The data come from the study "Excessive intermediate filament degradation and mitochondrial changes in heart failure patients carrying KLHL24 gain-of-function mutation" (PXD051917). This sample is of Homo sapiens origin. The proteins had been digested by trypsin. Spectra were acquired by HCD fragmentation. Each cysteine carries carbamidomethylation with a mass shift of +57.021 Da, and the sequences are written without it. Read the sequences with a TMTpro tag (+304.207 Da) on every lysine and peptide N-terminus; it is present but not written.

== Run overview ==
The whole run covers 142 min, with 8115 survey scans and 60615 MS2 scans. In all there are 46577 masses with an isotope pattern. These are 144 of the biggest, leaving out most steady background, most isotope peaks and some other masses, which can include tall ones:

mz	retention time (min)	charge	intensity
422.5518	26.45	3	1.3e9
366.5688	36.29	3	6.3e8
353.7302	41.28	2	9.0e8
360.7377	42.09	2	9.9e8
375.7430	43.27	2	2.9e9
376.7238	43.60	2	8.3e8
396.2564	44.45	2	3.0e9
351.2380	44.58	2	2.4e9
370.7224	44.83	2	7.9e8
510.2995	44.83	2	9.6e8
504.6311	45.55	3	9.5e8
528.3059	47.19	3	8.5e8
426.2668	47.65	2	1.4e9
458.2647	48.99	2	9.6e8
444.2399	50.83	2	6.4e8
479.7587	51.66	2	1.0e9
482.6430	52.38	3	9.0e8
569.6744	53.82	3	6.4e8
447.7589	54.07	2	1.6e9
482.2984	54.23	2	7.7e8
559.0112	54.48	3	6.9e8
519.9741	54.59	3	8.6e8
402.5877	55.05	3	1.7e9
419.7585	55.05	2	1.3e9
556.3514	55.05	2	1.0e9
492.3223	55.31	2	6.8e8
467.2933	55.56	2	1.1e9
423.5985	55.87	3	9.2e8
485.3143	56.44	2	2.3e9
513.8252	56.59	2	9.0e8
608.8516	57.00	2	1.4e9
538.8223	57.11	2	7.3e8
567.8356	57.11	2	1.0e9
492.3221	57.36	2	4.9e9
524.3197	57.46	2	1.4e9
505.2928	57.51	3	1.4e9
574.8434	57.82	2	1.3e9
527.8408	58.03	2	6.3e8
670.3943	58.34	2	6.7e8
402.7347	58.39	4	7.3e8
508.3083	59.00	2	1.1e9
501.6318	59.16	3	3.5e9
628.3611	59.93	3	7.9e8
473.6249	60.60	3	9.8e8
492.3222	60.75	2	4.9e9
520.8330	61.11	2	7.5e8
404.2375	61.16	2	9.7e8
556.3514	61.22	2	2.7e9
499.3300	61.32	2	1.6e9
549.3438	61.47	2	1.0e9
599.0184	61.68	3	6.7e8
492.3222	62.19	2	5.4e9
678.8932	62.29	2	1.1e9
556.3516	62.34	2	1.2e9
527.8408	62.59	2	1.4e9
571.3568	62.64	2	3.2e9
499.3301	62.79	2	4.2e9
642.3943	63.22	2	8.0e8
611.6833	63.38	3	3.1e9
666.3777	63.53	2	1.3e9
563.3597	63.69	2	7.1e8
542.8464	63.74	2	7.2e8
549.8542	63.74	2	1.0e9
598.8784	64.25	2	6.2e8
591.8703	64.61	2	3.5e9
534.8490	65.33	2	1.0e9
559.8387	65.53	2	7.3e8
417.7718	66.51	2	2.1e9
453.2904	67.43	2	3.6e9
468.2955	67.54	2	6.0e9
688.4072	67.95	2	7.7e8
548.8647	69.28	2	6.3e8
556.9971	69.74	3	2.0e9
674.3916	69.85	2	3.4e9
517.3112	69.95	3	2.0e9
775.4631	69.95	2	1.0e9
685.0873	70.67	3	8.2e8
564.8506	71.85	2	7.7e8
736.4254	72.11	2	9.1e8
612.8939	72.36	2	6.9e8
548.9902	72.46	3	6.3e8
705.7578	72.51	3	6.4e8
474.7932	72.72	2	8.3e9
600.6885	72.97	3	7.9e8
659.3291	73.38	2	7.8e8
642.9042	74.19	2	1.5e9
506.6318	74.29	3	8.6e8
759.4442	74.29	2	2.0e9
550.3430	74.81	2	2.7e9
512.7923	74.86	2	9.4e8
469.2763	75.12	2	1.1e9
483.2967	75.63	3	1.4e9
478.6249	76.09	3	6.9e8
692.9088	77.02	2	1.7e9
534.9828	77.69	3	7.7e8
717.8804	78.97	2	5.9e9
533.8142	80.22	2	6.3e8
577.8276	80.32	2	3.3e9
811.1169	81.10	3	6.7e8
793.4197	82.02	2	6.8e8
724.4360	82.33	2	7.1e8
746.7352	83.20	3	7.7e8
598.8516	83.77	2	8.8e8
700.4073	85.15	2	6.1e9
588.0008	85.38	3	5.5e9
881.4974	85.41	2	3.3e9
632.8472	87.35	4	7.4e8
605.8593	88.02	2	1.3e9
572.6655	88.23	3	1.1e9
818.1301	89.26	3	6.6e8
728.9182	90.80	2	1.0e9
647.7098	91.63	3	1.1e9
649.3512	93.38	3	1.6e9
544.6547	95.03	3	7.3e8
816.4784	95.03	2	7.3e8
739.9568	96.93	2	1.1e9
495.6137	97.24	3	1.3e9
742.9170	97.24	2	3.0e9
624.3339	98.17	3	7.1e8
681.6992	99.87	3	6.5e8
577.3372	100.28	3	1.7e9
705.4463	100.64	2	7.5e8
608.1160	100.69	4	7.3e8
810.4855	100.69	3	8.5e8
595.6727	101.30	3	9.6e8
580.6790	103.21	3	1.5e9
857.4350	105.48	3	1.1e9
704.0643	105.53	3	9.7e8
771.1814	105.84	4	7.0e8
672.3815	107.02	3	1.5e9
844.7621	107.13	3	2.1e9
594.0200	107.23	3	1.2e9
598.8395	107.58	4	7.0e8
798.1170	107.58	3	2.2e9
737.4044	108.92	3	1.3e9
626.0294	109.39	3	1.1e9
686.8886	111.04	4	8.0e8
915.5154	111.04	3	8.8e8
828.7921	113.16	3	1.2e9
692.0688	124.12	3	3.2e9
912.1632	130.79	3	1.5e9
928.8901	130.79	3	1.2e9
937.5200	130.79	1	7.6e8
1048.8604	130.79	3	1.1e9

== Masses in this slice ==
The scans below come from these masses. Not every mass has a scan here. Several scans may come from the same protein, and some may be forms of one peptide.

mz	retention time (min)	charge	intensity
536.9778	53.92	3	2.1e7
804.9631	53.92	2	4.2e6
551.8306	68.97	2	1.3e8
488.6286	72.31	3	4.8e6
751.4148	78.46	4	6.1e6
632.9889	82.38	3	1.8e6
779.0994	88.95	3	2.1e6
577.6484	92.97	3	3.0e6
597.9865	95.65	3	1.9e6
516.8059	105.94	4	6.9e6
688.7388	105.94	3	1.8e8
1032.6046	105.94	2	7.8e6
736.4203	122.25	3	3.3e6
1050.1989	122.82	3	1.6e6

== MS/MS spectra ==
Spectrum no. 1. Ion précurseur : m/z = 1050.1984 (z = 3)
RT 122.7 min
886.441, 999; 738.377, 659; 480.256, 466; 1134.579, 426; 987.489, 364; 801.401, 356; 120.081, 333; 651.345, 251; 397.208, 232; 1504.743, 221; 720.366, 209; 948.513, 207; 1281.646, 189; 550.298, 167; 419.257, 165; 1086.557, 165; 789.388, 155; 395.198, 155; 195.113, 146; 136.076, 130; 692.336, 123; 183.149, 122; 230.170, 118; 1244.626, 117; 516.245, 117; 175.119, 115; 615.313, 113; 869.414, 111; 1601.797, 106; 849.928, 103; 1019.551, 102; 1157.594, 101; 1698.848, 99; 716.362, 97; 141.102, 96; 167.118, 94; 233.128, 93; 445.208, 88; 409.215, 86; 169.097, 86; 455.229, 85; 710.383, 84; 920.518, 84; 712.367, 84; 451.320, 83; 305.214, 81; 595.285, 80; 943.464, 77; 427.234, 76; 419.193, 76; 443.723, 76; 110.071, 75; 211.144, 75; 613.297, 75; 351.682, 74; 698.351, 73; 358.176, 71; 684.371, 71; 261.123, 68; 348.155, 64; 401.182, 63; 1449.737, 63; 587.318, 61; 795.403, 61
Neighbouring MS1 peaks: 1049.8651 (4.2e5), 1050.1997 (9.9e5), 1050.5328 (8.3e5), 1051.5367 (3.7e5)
Best candidate: NMTSPIADFPAPPPYSAVTPPPDAFSR as its M+1 isotope
Confidence: 99%
Next best: nothing close
From: Synaptopodin-2 (SYNPO2, Q9UMS6)
Matched peaks: 175.119 y1 | 409.215 y3 | 480.256 y4 | 595.285 y5 | 692.336 y6 | 789.388 y7 | 395.198 y7^2 | 886.441 y8 | 443.723 y8^2 | 987.489 y9 | 1086.557 y10 | 1157.594 y11 | 1244.626 y12 | 1504.743 y14 | 1601.797 y15 | 801.401 y15^2 | 1698.848 y16 | 849.928 y16^2 | 419.257 b1 | 550.298 b2 | 651.345 b3 | 738.377 b4 | 948.513 b6 | 1019.551 b7 | 1134.579 b8 | 1281.646 b9 | 1449.737 b11 | 869.414 y8-NH3 | 720.366 b4-H2O | 710.383 a4 | 920.518 a6 | 141.102 int(PA-CO) | 167.118 int(PP-CO) | 169.097 int(PA) | 183.149 int(PI-CO) | 195.113 int(PP) | 211.144 int(PI) | 233.128 int(PY-CO) | 261.123 int(PY) | 348.155 int(PYS) | 358.176 int(PPY) | 397.208 int(PIAD) | 419.193 int(PYSA) | 445.208 int(PPYS) | 455.229 int(PPPY) | 516.245 int(PPYSA) | 613.297 int(PPPYSA) | 615.313 int(PPYSAV) | 120.081 imm(F) | 136.076 imm(Y) | 305.214 intact tag

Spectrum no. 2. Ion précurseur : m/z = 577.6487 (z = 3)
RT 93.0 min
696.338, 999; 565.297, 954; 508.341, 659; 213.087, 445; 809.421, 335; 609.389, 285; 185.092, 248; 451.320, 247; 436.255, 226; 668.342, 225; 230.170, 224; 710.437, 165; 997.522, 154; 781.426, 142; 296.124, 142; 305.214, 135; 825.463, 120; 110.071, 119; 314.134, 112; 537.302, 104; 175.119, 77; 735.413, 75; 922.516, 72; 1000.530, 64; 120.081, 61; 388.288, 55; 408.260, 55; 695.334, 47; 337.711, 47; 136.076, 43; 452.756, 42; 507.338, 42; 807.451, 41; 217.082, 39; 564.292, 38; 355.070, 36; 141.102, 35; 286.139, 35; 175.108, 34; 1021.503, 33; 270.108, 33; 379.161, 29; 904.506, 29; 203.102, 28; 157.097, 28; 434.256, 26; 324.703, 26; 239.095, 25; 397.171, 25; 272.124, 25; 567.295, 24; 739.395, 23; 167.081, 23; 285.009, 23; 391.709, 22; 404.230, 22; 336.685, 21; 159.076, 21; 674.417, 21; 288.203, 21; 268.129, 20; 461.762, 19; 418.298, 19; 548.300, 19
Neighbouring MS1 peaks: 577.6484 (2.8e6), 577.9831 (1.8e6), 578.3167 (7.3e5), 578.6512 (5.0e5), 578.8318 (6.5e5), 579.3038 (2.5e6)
Best candidate: MEMLPDTTGK
Confidence: 99%
Next best: nothing close
From: Synaptopodin-2 (SYNPO2, Q9UMS6)
Matched peaks: 451.320 y1 | 508.341 y2 | 609.389 y3 | 710.437 y4 | 825.463 y5 | 922.516 y6 | 461.762 y6^2 | 436.255 b1 | 565.297 b2 | 696.338 b3 | 809.421 b4 | 1021.503 b6 | 807.451 y5-H2O | 404.230 y5-H2O^2 | 904.506 y6-H2O | 452.756 y6-H2O^2 | 408.260 a1 | 537.302 a2 | 668.342 a3 | 781.426 a4 | 159.076 int(TG) | 175.108 int(TT-CO) | 185.092 int(PD-CO) | 203.102 int(TT) | 213.087 int(PD) | 217.082 int(DT) | 296.124 int(PDT-H2O) | 314.134 int(PDT) | 305.214 intact tag

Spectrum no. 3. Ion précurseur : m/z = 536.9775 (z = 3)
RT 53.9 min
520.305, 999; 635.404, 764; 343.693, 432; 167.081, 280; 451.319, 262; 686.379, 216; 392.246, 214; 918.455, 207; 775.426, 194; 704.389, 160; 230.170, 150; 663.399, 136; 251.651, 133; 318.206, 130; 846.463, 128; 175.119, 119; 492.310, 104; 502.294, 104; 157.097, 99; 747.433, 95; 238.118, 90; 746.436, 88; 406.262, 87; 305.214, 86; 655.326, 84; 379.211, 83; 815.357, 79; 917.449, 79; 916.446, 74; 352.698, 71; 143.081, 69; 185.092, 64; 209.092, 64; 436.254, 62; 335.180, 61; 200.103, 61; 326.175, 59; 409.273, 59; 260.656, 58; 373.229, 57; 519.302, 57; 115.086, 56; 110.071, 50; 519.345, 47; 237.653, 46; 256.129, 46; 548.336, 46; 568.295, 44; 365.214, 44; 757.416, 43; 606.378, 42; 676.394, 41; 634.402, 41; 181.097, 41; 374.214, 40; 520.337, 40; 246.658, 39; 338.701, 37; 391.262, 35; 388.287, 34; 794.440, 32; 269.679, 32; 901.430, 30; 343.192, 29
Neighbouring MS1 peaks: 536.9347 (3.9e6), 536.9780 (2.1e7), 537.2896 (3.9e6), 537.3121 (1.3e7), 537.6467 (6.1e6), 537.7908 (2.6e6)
Best candidate: SQPSAAQPSK
Confidence: 99%
Next best: nothing close
From: Synaptopodin-2 (SYNPO2, Q9UMS6)
Matched peaks: 451.319 y1 | 269.679 y2^2 | 635.404 y3 | 318.206 y3^2 | 392.246 b1 | 520.305 b2 | 704.389 b4 | 775.426 b5 | 846.463 b6 | 520.337 y2-H2O | 746.436 y4-NH3 | 373.229 y4-H2O^2 | 502.294 b2-H2O | 686.379 b4-H2O | 757.416 b5-H2O | 492.310 a2 | 676.394 a4 | 747.433 a5 | 115.086 int(AA-CO) | 143.081 int(AA) | 157.097 int(PS-CO) | 167.081 int(PS-H2O) | 185.092 int(PS) | 200.103 int(AQ) | 238.118 int(PSA-H2O) | 256.129 int(PSA) | 305.214 intact tag
Probably mixed in: TLSGMCSGHQAR [z=3] - 175.119 y1 | 374.214 y3 | 519.345 b2 | 568.295 y5 | 606.378 b3 | 655.326 y6 | 663.399 b4 | 794.440 b5 | 815.357 y7

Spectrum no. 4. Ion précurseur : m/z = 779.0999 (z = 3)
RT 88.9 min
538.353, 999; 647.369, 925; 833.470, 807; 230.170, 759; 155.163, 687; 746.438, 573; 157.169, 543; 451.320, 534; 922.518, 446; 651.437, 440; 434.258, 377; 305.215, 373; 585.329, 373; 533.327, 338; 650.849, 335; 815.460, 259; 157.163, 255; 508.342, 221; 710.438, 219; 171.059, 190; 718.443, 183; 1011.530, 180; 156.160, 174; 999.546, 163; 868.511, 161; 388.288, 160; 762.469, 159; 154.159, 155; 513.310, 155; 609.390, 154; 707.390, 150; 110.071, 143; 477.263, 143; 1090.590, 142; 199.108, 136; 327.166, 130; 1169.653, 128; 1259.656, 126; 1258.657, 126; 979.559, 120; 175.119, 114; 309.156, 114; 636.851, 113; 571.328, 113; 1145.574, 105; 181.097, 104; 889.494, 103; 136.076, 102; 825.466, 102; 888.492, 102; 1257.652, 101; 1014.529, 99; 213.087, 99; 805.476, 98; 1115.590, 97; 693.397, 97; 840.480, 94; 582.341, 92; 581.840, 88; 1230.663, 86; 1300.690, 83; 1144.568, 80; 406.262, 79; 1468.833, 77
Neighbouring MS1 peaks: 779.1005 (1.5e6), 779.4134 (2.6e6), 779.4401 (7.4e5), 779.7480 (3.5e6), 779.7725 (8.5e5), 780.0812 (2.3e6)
Relative to scan 2, this peptide measures about 604.35 Da heavier. Shared peaks include that scan's y1, y2, y3, y4, y5 and y6. Moved by the same mass: scan 2's b2 to 1169.653 (b5 here), b3 to 1300.690 (b6 here).
Best candidate: GDKMEMLPDTTGK
Confidence: 99%
Next best: nothing close
From: Synaptopodin-2 (SYNPO2, Q9UMS6)
Matched peaks: 451.320 y1 | 508.342 y2 | 609.390 y3 | 710.438 y4 | 825.466 y5 | 922.518 y6 | 477.263 b2 | 1169.653 b5 | 585.329 b5^2 | 1300.690 b6 | 650.849 b6^2 | 707.390 b7^2 | 305.215 intact tag

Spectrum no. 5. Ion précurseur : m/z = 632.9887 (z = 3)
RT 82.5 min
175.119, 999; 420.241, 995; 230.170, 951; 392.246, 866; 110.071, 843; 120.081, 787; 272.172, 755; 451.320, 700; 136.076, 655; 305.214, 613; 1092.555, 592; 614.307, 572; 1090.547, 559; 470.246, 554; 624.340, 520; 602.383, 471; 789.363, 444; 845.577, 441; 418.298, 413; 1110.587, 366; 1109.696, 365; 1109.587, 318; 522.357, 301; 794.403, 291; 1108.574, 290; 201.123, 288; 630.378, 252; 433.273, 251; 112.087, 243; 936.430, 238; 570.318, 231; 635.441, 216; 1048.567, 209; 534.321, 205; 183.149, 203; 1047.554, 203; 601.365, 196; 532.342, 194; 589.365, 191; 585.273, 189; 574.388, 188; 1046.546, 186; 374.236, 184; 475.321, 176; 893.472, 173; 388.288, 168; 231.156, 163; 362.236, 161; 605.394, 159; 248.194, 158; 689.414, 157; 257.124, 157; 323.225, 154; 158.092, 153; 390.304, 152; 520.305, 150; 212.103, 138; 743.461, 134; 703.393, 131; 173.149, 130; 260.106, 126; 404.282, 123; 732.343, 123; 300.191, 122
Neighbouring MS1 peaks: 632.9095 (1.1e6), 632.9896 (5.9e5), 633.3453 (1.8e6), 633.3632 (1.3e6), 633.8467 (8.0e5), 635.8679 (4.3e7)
Best candidate: SPISNGTFGFDGHTR
Confidence: 99%
Next best: nothing close
From: Sodium-dependent phosphate transporter 2 (SLC20A2, Q08357)
Matched peaks: 175.119 y1 | 470.246 y4 | 585.273 y5 | 732.343 y6 | 789.363 y7 | 936.430 y8 | 392.246 b1 | 602.383 b3 | 689.414 b4 | 158.092 y1-NH3 | 574.388 a3 | 110.071 imm(H) | 112.087 imm(R-NH3) | 120.081 imm(F) | 305.214 intact tag

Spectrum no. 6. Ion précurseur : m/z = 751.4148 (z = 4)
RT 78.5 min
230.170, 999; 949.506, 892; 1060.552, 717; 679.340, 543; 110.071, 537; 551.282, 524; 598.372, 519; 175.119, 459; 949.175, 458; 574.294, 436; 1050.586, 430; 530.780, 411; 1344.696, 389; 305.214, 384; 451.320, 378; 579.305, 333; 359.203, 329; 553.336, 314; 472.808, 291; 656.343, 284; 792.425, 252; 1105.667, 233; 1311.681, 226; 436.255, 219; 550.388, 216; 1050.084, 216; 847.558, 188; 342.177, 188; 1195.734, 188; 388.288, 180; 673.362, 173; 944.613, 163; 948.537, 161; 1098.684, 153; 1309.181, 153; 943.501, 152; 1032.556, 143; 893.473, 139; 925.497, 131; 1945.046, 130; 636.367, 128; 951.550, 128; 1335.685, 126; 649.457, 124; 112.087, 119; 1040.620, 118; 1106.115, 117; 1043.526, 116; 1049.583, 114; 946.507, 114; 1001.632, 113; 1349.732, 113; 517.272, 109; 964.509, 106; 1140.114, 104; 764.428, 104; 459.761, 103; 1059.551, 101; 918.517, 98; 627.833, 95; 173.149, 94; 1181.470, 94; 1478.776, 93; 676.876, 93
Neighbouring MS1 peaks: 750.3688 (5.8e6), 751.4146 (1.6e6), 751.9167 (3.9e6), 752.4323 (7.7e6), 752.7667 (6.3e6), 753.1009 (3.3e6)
Best candidate: MDQITAQKEEDKVGGTPSR
Confidence: 99%
Next best: nothing close
From: Synaptopodin-2 (SYNPO2, Q9UMS6)
Matched peaks: 175.119 y1 | 359.203 y3 | 517.272 y5 | 574.294 y6 | 673.362 y7 | 1105.667 y8 | 553.336 y8^2 | 1349.732 y10 | 1478.776 y11 | 1106.115 y15^2 | 436.255 b1 | 551.282 b2 | 679.340 b3 | 792.425 b4 | 893.473 b5 | 964.509 b6 | 342.177 y3-NH3 | 946.507 b6-H2O | 764.428 a4 | 112.087 imm(R-NH3) | 305.214 intact tag

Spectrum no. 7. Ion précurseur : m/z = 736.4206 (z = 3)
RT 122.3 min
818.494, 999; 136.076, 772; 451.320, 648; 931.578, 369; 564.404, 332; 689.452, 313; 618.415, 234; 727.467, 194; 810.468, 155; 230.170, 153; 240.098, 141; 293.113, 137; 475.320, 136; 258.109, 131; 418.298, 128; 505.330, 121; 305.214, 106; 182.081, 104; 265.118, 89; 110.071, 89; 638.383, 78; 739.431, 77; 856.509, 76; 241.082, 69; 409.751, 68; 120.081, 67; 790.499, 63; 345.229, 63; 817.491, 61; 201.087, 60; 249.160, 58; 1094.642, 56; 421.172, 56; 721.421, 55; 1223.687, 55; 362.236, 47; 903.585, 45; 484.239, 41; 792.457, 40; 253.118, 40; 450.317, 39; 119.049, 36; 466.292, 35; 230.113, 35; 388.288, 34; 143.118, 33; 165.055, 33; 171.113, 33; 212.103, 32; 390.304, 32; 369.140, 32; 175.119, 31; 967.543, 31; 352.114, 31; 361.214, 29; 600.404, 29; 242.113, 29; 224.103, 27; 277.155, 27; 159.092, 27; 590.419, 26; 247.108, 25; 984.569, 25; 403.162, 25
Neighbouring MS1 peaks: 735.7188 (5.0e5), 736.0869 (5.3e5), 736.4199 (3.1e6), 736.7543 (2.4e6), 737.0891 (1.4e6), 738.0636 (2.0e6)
Best candidate: LSLAEIYEQEYIK
Confidence: 99%
Next best: nothing close
From: U3 small nucleolar ribonucleoprotein protein MPP10 (MPHOSPH10, O00566)
Matched peaks: 451.320 y1 | 564.404 y2 | 727.467 y3 | 856.509 y4 | 984.569 y5 | 418.298 b1 | 505.330 b2 | 618.415 b3 | 689.452 b4 | 818.494 b5 | 931.578 b6 | 1094.642 b7 | 1223.687 b8 | 967.543 y5-NH3 | 600.404 b3-H2O | 390.304 a1 | 590.419 a3 | 790.499 a5 | 903.585 a6 | 201.087 int(AE) | 230.113 int(EQ-CO) | 240.098 int(EQ-H2O) | 249.160 int(IY-CO) | 258.109 int(EQ) | 265.118 int(YE-CO) | 277.155 int(IY) | 293.113 int(YE) | 403.162 int(YEQ-H2O) | 421.172 int(YEQ) | 136.076 imm(Y) | 305.214 intact tag

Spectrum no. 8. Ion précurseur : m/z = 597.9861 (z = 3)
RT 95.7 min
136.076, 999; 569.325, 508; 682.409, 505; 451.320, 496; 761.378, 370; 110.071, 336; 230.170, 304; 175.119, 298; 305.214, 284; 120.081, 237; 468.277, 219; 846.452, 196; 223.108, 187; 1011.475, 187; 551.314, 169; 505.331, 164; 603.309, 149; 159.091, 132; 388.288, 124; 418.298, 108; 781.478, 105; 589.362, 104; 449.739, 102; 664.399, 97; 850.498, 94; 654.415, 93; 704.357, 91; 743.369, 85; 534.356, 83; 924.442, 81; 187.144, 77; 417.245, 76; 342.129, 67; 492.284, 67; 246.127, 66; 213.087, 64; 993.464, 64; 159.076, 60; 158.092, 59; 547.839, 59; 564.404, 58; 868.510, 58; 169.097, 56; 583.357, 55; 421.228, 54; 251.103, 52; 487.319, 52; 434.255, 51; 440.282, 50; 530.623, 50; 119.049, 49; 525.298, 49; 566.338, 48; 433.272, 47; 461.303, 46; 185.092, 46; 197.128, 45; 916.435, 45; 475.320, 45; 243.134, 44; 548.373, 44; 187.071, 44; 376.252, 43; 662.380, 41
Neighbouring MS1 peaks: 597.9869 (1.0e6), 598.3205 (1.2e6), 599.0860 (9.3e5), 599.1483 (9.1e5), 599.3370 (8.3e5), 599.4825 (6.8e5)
Best candidate: YTLVSYGTGELER
Confidence: 99%
Next best: nothing close
From: Synaptopodin-2 (SYNPO2, Q9UMS6)
Matched peaks: 175.119 y1 | 417.245 y3 | 603.309 y5 | 704.357 y6 | 761.378 y7 | 924.442 y8 | 1011.475 y9 | 468.277 b1 | 569.325 b2 | 682.409 b3 | 781.478 b4 | 868.510 b5 | 158.092 y1-NH3 | 743.369 y7-H2O | 993.464 y9-H2O | 551.314 b2-H2O | 664.399 b3-H2O | 850.498 b5-H2O | 440.282 a1 | 654.415 a3 | 159.076 int(GT) | 187.071 int(GE) | 223.108 int(SY-CO) | 243.134 int(EL) | 251.103 int(SY) | 136.076 imm(Y) | 305.214 intact tag

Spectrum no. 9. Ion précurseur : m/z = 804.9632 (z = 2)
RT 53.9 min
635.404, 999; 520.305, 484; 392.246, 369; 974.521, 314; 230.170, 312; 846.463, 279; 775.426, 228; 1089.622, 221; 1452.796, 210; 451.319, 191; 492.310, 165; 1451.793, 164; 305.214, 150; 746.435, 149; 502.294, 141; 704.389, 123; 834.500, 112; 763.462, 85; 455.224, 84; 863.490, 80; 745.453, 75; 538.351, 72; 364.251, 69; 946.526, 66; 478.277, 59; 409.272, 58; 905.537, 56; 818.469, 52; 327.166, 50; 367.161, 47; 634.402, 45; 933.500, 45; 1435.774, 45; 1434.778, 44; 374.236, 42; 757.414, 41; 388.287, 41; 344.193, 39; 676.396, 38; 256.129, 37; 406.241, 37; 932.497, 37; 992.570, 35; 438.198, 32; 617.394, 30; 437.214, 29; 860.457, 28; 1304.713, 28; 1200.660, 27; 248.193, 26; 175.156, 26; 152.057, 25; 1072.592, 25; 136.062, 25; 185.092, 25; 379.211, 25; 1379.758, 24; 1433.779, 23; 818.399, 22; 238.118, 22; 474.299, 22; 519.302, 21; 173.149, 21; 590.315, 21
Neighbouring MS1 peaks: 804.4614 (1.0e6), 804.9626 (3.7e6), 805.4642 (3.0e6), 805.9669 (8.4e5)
Same neutral mass as scan 3, in a different charge state and at about the same time. The peaks in common include that scan's b1, b2, b4, b5, b6, y1 and y3.
Best candidate: SQPSAAQPSK
Confidence: 99%
Next best: nothing close
From: Synaptopodin-2 (SYNPO2, Q9UMS6)
Matched peaks: 451.319 y1 | 538.351 y2 | 635.404 y3 | 763.462 y4 | 834.500 y5 | 905.537 y6 | 992.570 y7 | 1089.622 y8 | 392.246 b1 | 520.305 b2 | 704.389 b4 | 775.426 b5 | 846.463 b6 | 974.521 b7 | 617.394 y3-H2O | 745.453 y4-H2O | 746.435 y4-NH3 | 1072.592 y8-NH3 | 1200.660 y9-NH3 | 502.294 b2-H2O | 757.414 b5-H2O | 364.251 a1 | 492.310 a2 | 676.396 a4 | 818.469 a6 | 946.526 a7 | 185.092 int(PS) | 238.118 int(PSA-H2O) | 256.129 int(PSA) | 327.166 int(PSAA) | 455.224 int(PSAAQ) | 305.214 intact tag

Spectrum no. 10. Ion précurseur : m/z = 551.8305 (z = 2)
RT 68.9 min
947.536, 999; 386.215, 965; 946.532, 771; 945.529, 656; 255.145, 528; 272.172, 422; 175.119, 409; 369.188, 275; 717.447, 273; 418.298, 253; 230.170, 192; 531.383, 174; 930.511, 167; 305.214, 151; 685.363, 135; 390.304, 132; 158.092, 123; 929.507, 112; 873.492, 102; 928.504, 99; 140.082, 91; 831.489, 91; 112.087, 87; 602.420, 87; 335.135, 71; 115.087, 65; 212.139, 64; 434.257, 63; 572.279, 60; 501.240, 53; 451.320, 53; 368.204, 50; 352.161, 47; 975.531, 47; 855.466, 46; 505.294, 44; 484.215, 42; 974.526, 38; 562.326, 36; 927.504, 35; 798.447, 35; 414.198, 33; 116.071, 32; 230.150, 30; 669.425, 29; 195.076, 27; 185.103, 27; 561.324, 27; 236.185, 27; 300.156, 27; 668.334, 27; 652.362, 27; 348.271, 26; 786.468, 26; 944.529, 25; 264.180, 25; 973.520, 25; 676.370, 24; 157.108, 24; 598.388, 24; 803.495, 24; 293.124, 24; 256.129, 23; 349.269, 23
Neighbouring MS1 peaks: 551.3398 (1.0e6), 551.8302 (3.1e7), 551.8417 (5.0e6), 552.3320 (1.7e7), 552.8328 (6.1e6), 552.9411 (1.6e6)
Best candidate: ILADNPR
Confidence: 99%
Next best: nothing close
From: Enoyl-CoA delta isomerase 1, mitochondrial (ECI1, P42126)
Matched peaks: 175.119 y1 | 272.172 y2 | 386.215 y3 | 501.240 y4 | 572.279 y5 | 685.363 y6 | 418.298 b1 | 531.383 b2 | 602.420 b3 | 717.447 b4 | 831.489 b5 | 157.108 y1-H2O | 158.092 y1-NH3 | 255.145 y2-NH3 | 368.204 y3-H2O | 369.188 y3-NH3 | 484.215 y4-NH3 | 668.334 y6-NH3 | 390.304 a1 | 803.495 a5 | 300.156 int(LAD) | 414.198 int(LADN) | 112.087 imm(R-NH3) | 305.214 intact tag

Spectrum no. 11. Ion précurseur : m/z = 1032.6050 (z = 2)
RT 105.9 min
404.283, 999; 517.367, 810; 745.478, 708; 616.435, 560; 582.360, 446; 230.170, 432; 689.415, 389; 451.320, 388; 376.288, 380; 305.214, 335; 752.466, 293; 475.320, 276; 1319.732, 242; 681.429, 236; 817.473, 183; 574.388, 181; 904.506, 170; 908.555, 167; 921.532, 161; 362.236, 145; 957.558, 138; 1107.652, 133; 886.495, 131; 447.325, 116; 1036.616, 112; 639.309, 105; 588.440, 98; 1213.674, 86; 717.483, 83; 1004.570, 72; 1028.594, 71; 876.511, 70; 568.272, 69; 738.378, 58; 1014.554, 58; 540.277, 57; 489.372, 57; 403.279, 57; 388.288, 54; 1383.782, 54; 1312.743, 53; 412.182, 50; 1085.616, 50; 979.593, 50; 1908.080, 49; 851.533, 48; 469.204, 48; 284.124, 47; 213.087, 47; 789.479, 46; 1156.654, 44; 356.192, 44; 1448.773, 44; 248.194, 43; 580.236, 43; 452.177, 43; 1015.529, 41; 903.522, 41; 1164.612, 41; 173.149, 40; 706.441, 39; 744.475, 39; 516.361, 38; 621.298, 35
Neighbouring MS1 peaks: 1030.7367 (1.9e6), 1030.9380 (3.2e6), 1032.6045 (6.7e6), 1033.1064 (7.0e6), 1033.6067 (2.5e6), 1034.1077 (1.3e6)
Best candidate: VLVEPDAGAGVAVMK
Confidence: 99%
Next best: nothing close
From: Enoyl-CoA delta isomerase 1, mitochondrial (ECI1, P42126)
Matched peaks: 451.320 y1 | 582.360 y2 | 681.429 y3 | 752.466 y4 | 851.533 y5 | 908.555 y6 | 979.593 y7 | 1036.616 y8 | 1107.652 y9 | 1319.732 y11 | 1448.773 y12 | 404.283 b1 | 517.367 b2 | 616.435 b3 | 745.478 b4 | 957.558 b6 | 1028.594 b7 | 1085.616 b8 | 1156.654 b9 | 1213.674 b10 | 1312.743 b11 | 1383.782 b12 | 376.288 a1 | 489.372 a2 | 588.440 a3 | 717.483 a4 | 213.087 int(PD) | 284.124 int(PDA) | 412.182 int(PDAGA) | 469.204 int(PDAGAG) | 305.214 intact tag

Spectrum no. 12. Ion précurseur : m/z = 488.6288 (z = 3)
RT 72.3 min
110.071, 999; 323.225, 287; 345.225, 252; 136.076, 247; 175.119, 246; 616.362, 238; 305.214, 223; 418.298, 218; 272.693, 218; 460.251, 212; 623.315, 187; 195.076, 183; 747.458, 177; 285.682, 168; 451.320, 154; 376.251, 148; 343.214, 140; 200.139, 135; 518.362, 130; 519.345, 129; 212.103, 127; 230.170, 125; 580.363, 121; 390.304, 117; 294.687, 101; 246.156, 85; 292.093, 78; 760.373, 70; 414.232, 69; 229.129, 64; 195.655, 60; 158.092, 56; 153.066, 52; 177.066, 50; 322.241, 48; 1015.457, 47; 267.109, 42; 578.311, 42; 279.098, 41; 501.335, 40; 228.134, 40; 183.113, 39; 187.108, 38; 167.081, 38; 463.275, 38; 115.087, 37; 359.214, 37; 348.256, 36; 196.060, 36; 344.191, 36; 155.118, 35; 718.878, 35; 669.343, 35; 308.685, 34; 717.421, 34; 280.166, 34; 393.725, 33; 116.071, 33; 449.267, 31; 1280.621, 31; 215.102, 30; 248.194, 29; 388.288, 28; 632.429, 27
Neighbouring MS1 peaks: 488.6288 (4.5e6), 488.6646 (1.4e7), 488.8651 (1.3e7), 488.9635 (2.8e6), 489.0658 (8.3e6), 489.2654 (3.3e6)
Best candidate: LTLDHEK
Confidence: 99%
Next best: nothing close
From: U3 small nucleolar ribonucleoprotein protein MPP10 (MPHOSPH10, O00566)
Matched peaks: 451.320 y1 | 580.363 y2 | 717.421 y3 | 359.214 y3^2 | 418.298 b1 | 519.345 b2 | 632.429 b3 | 747.458 b4 | 501.335 b2-H2O | 390.304 a1 | 110.071 imm(H) | 305.214 intact tag

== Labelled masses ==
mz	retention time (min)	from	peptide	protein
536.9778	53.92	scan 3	SQPSAAQPSK	SYNPO2
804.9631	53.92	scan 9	SQPSAAQPSK	SYNPO2
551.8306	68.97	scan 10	ILADNPR	ECI1
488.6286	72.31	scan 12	LTLDHEK	MPHOSPH10
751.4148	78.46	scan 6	MDQITAQKEEDKVGGTPSR	SYNPO2
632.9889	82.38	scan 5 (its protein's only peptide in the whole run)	SPISNGTFGFDGHTR	SLC20A2 (rests on one peptide)
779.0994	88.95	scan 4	GDKMEMLPDTTGK	SYNPO2
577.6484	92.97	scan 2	MEMLPDTTGK	SYNPO2
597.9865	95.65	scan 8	YTLVSYGTGELER	SYNPO2
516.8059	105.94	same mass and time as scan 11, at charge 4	VLVEPDAGAGVAVMK	ECI1
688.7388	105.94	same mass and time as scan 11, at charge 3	VLVEPDAGAGVAVMK	ECI1
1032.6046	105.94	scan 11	VLVEPDAGAGVAVMK	ECI1
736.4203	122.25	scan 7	LSLAEIYEQEYIK	MPHOSPH10
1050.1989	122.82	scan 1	NMTSPIADFPAPPPYSAVTPPPDAFSR as its M+1 isotope	SYNPO2

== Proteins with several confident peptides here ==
- Scans 1, 2, 3, 4, 6, 8 and 9: 6 peptides of Synaptopodin-2 (SYNPO2, Q9UMS6). These scans cover residues 407-419, 478-490, 502-520, 608-634 and 940-949 of its 1093 residues.
- Scans 7 and 12: 2 peptides of U3 small nucleolar ribonucleoprotein protein MPP10 (MPHOSPH10, O00566). These scans cover residues 458-464 and 467-479 of its 681 residues.
- Scans 10 and 11: 2 peptides of Enoyl-CoA delta isomerase 1, mitochondrial (ECI1, P42126). These scans cover residues 47-61 and 165-171 of its 302 residues.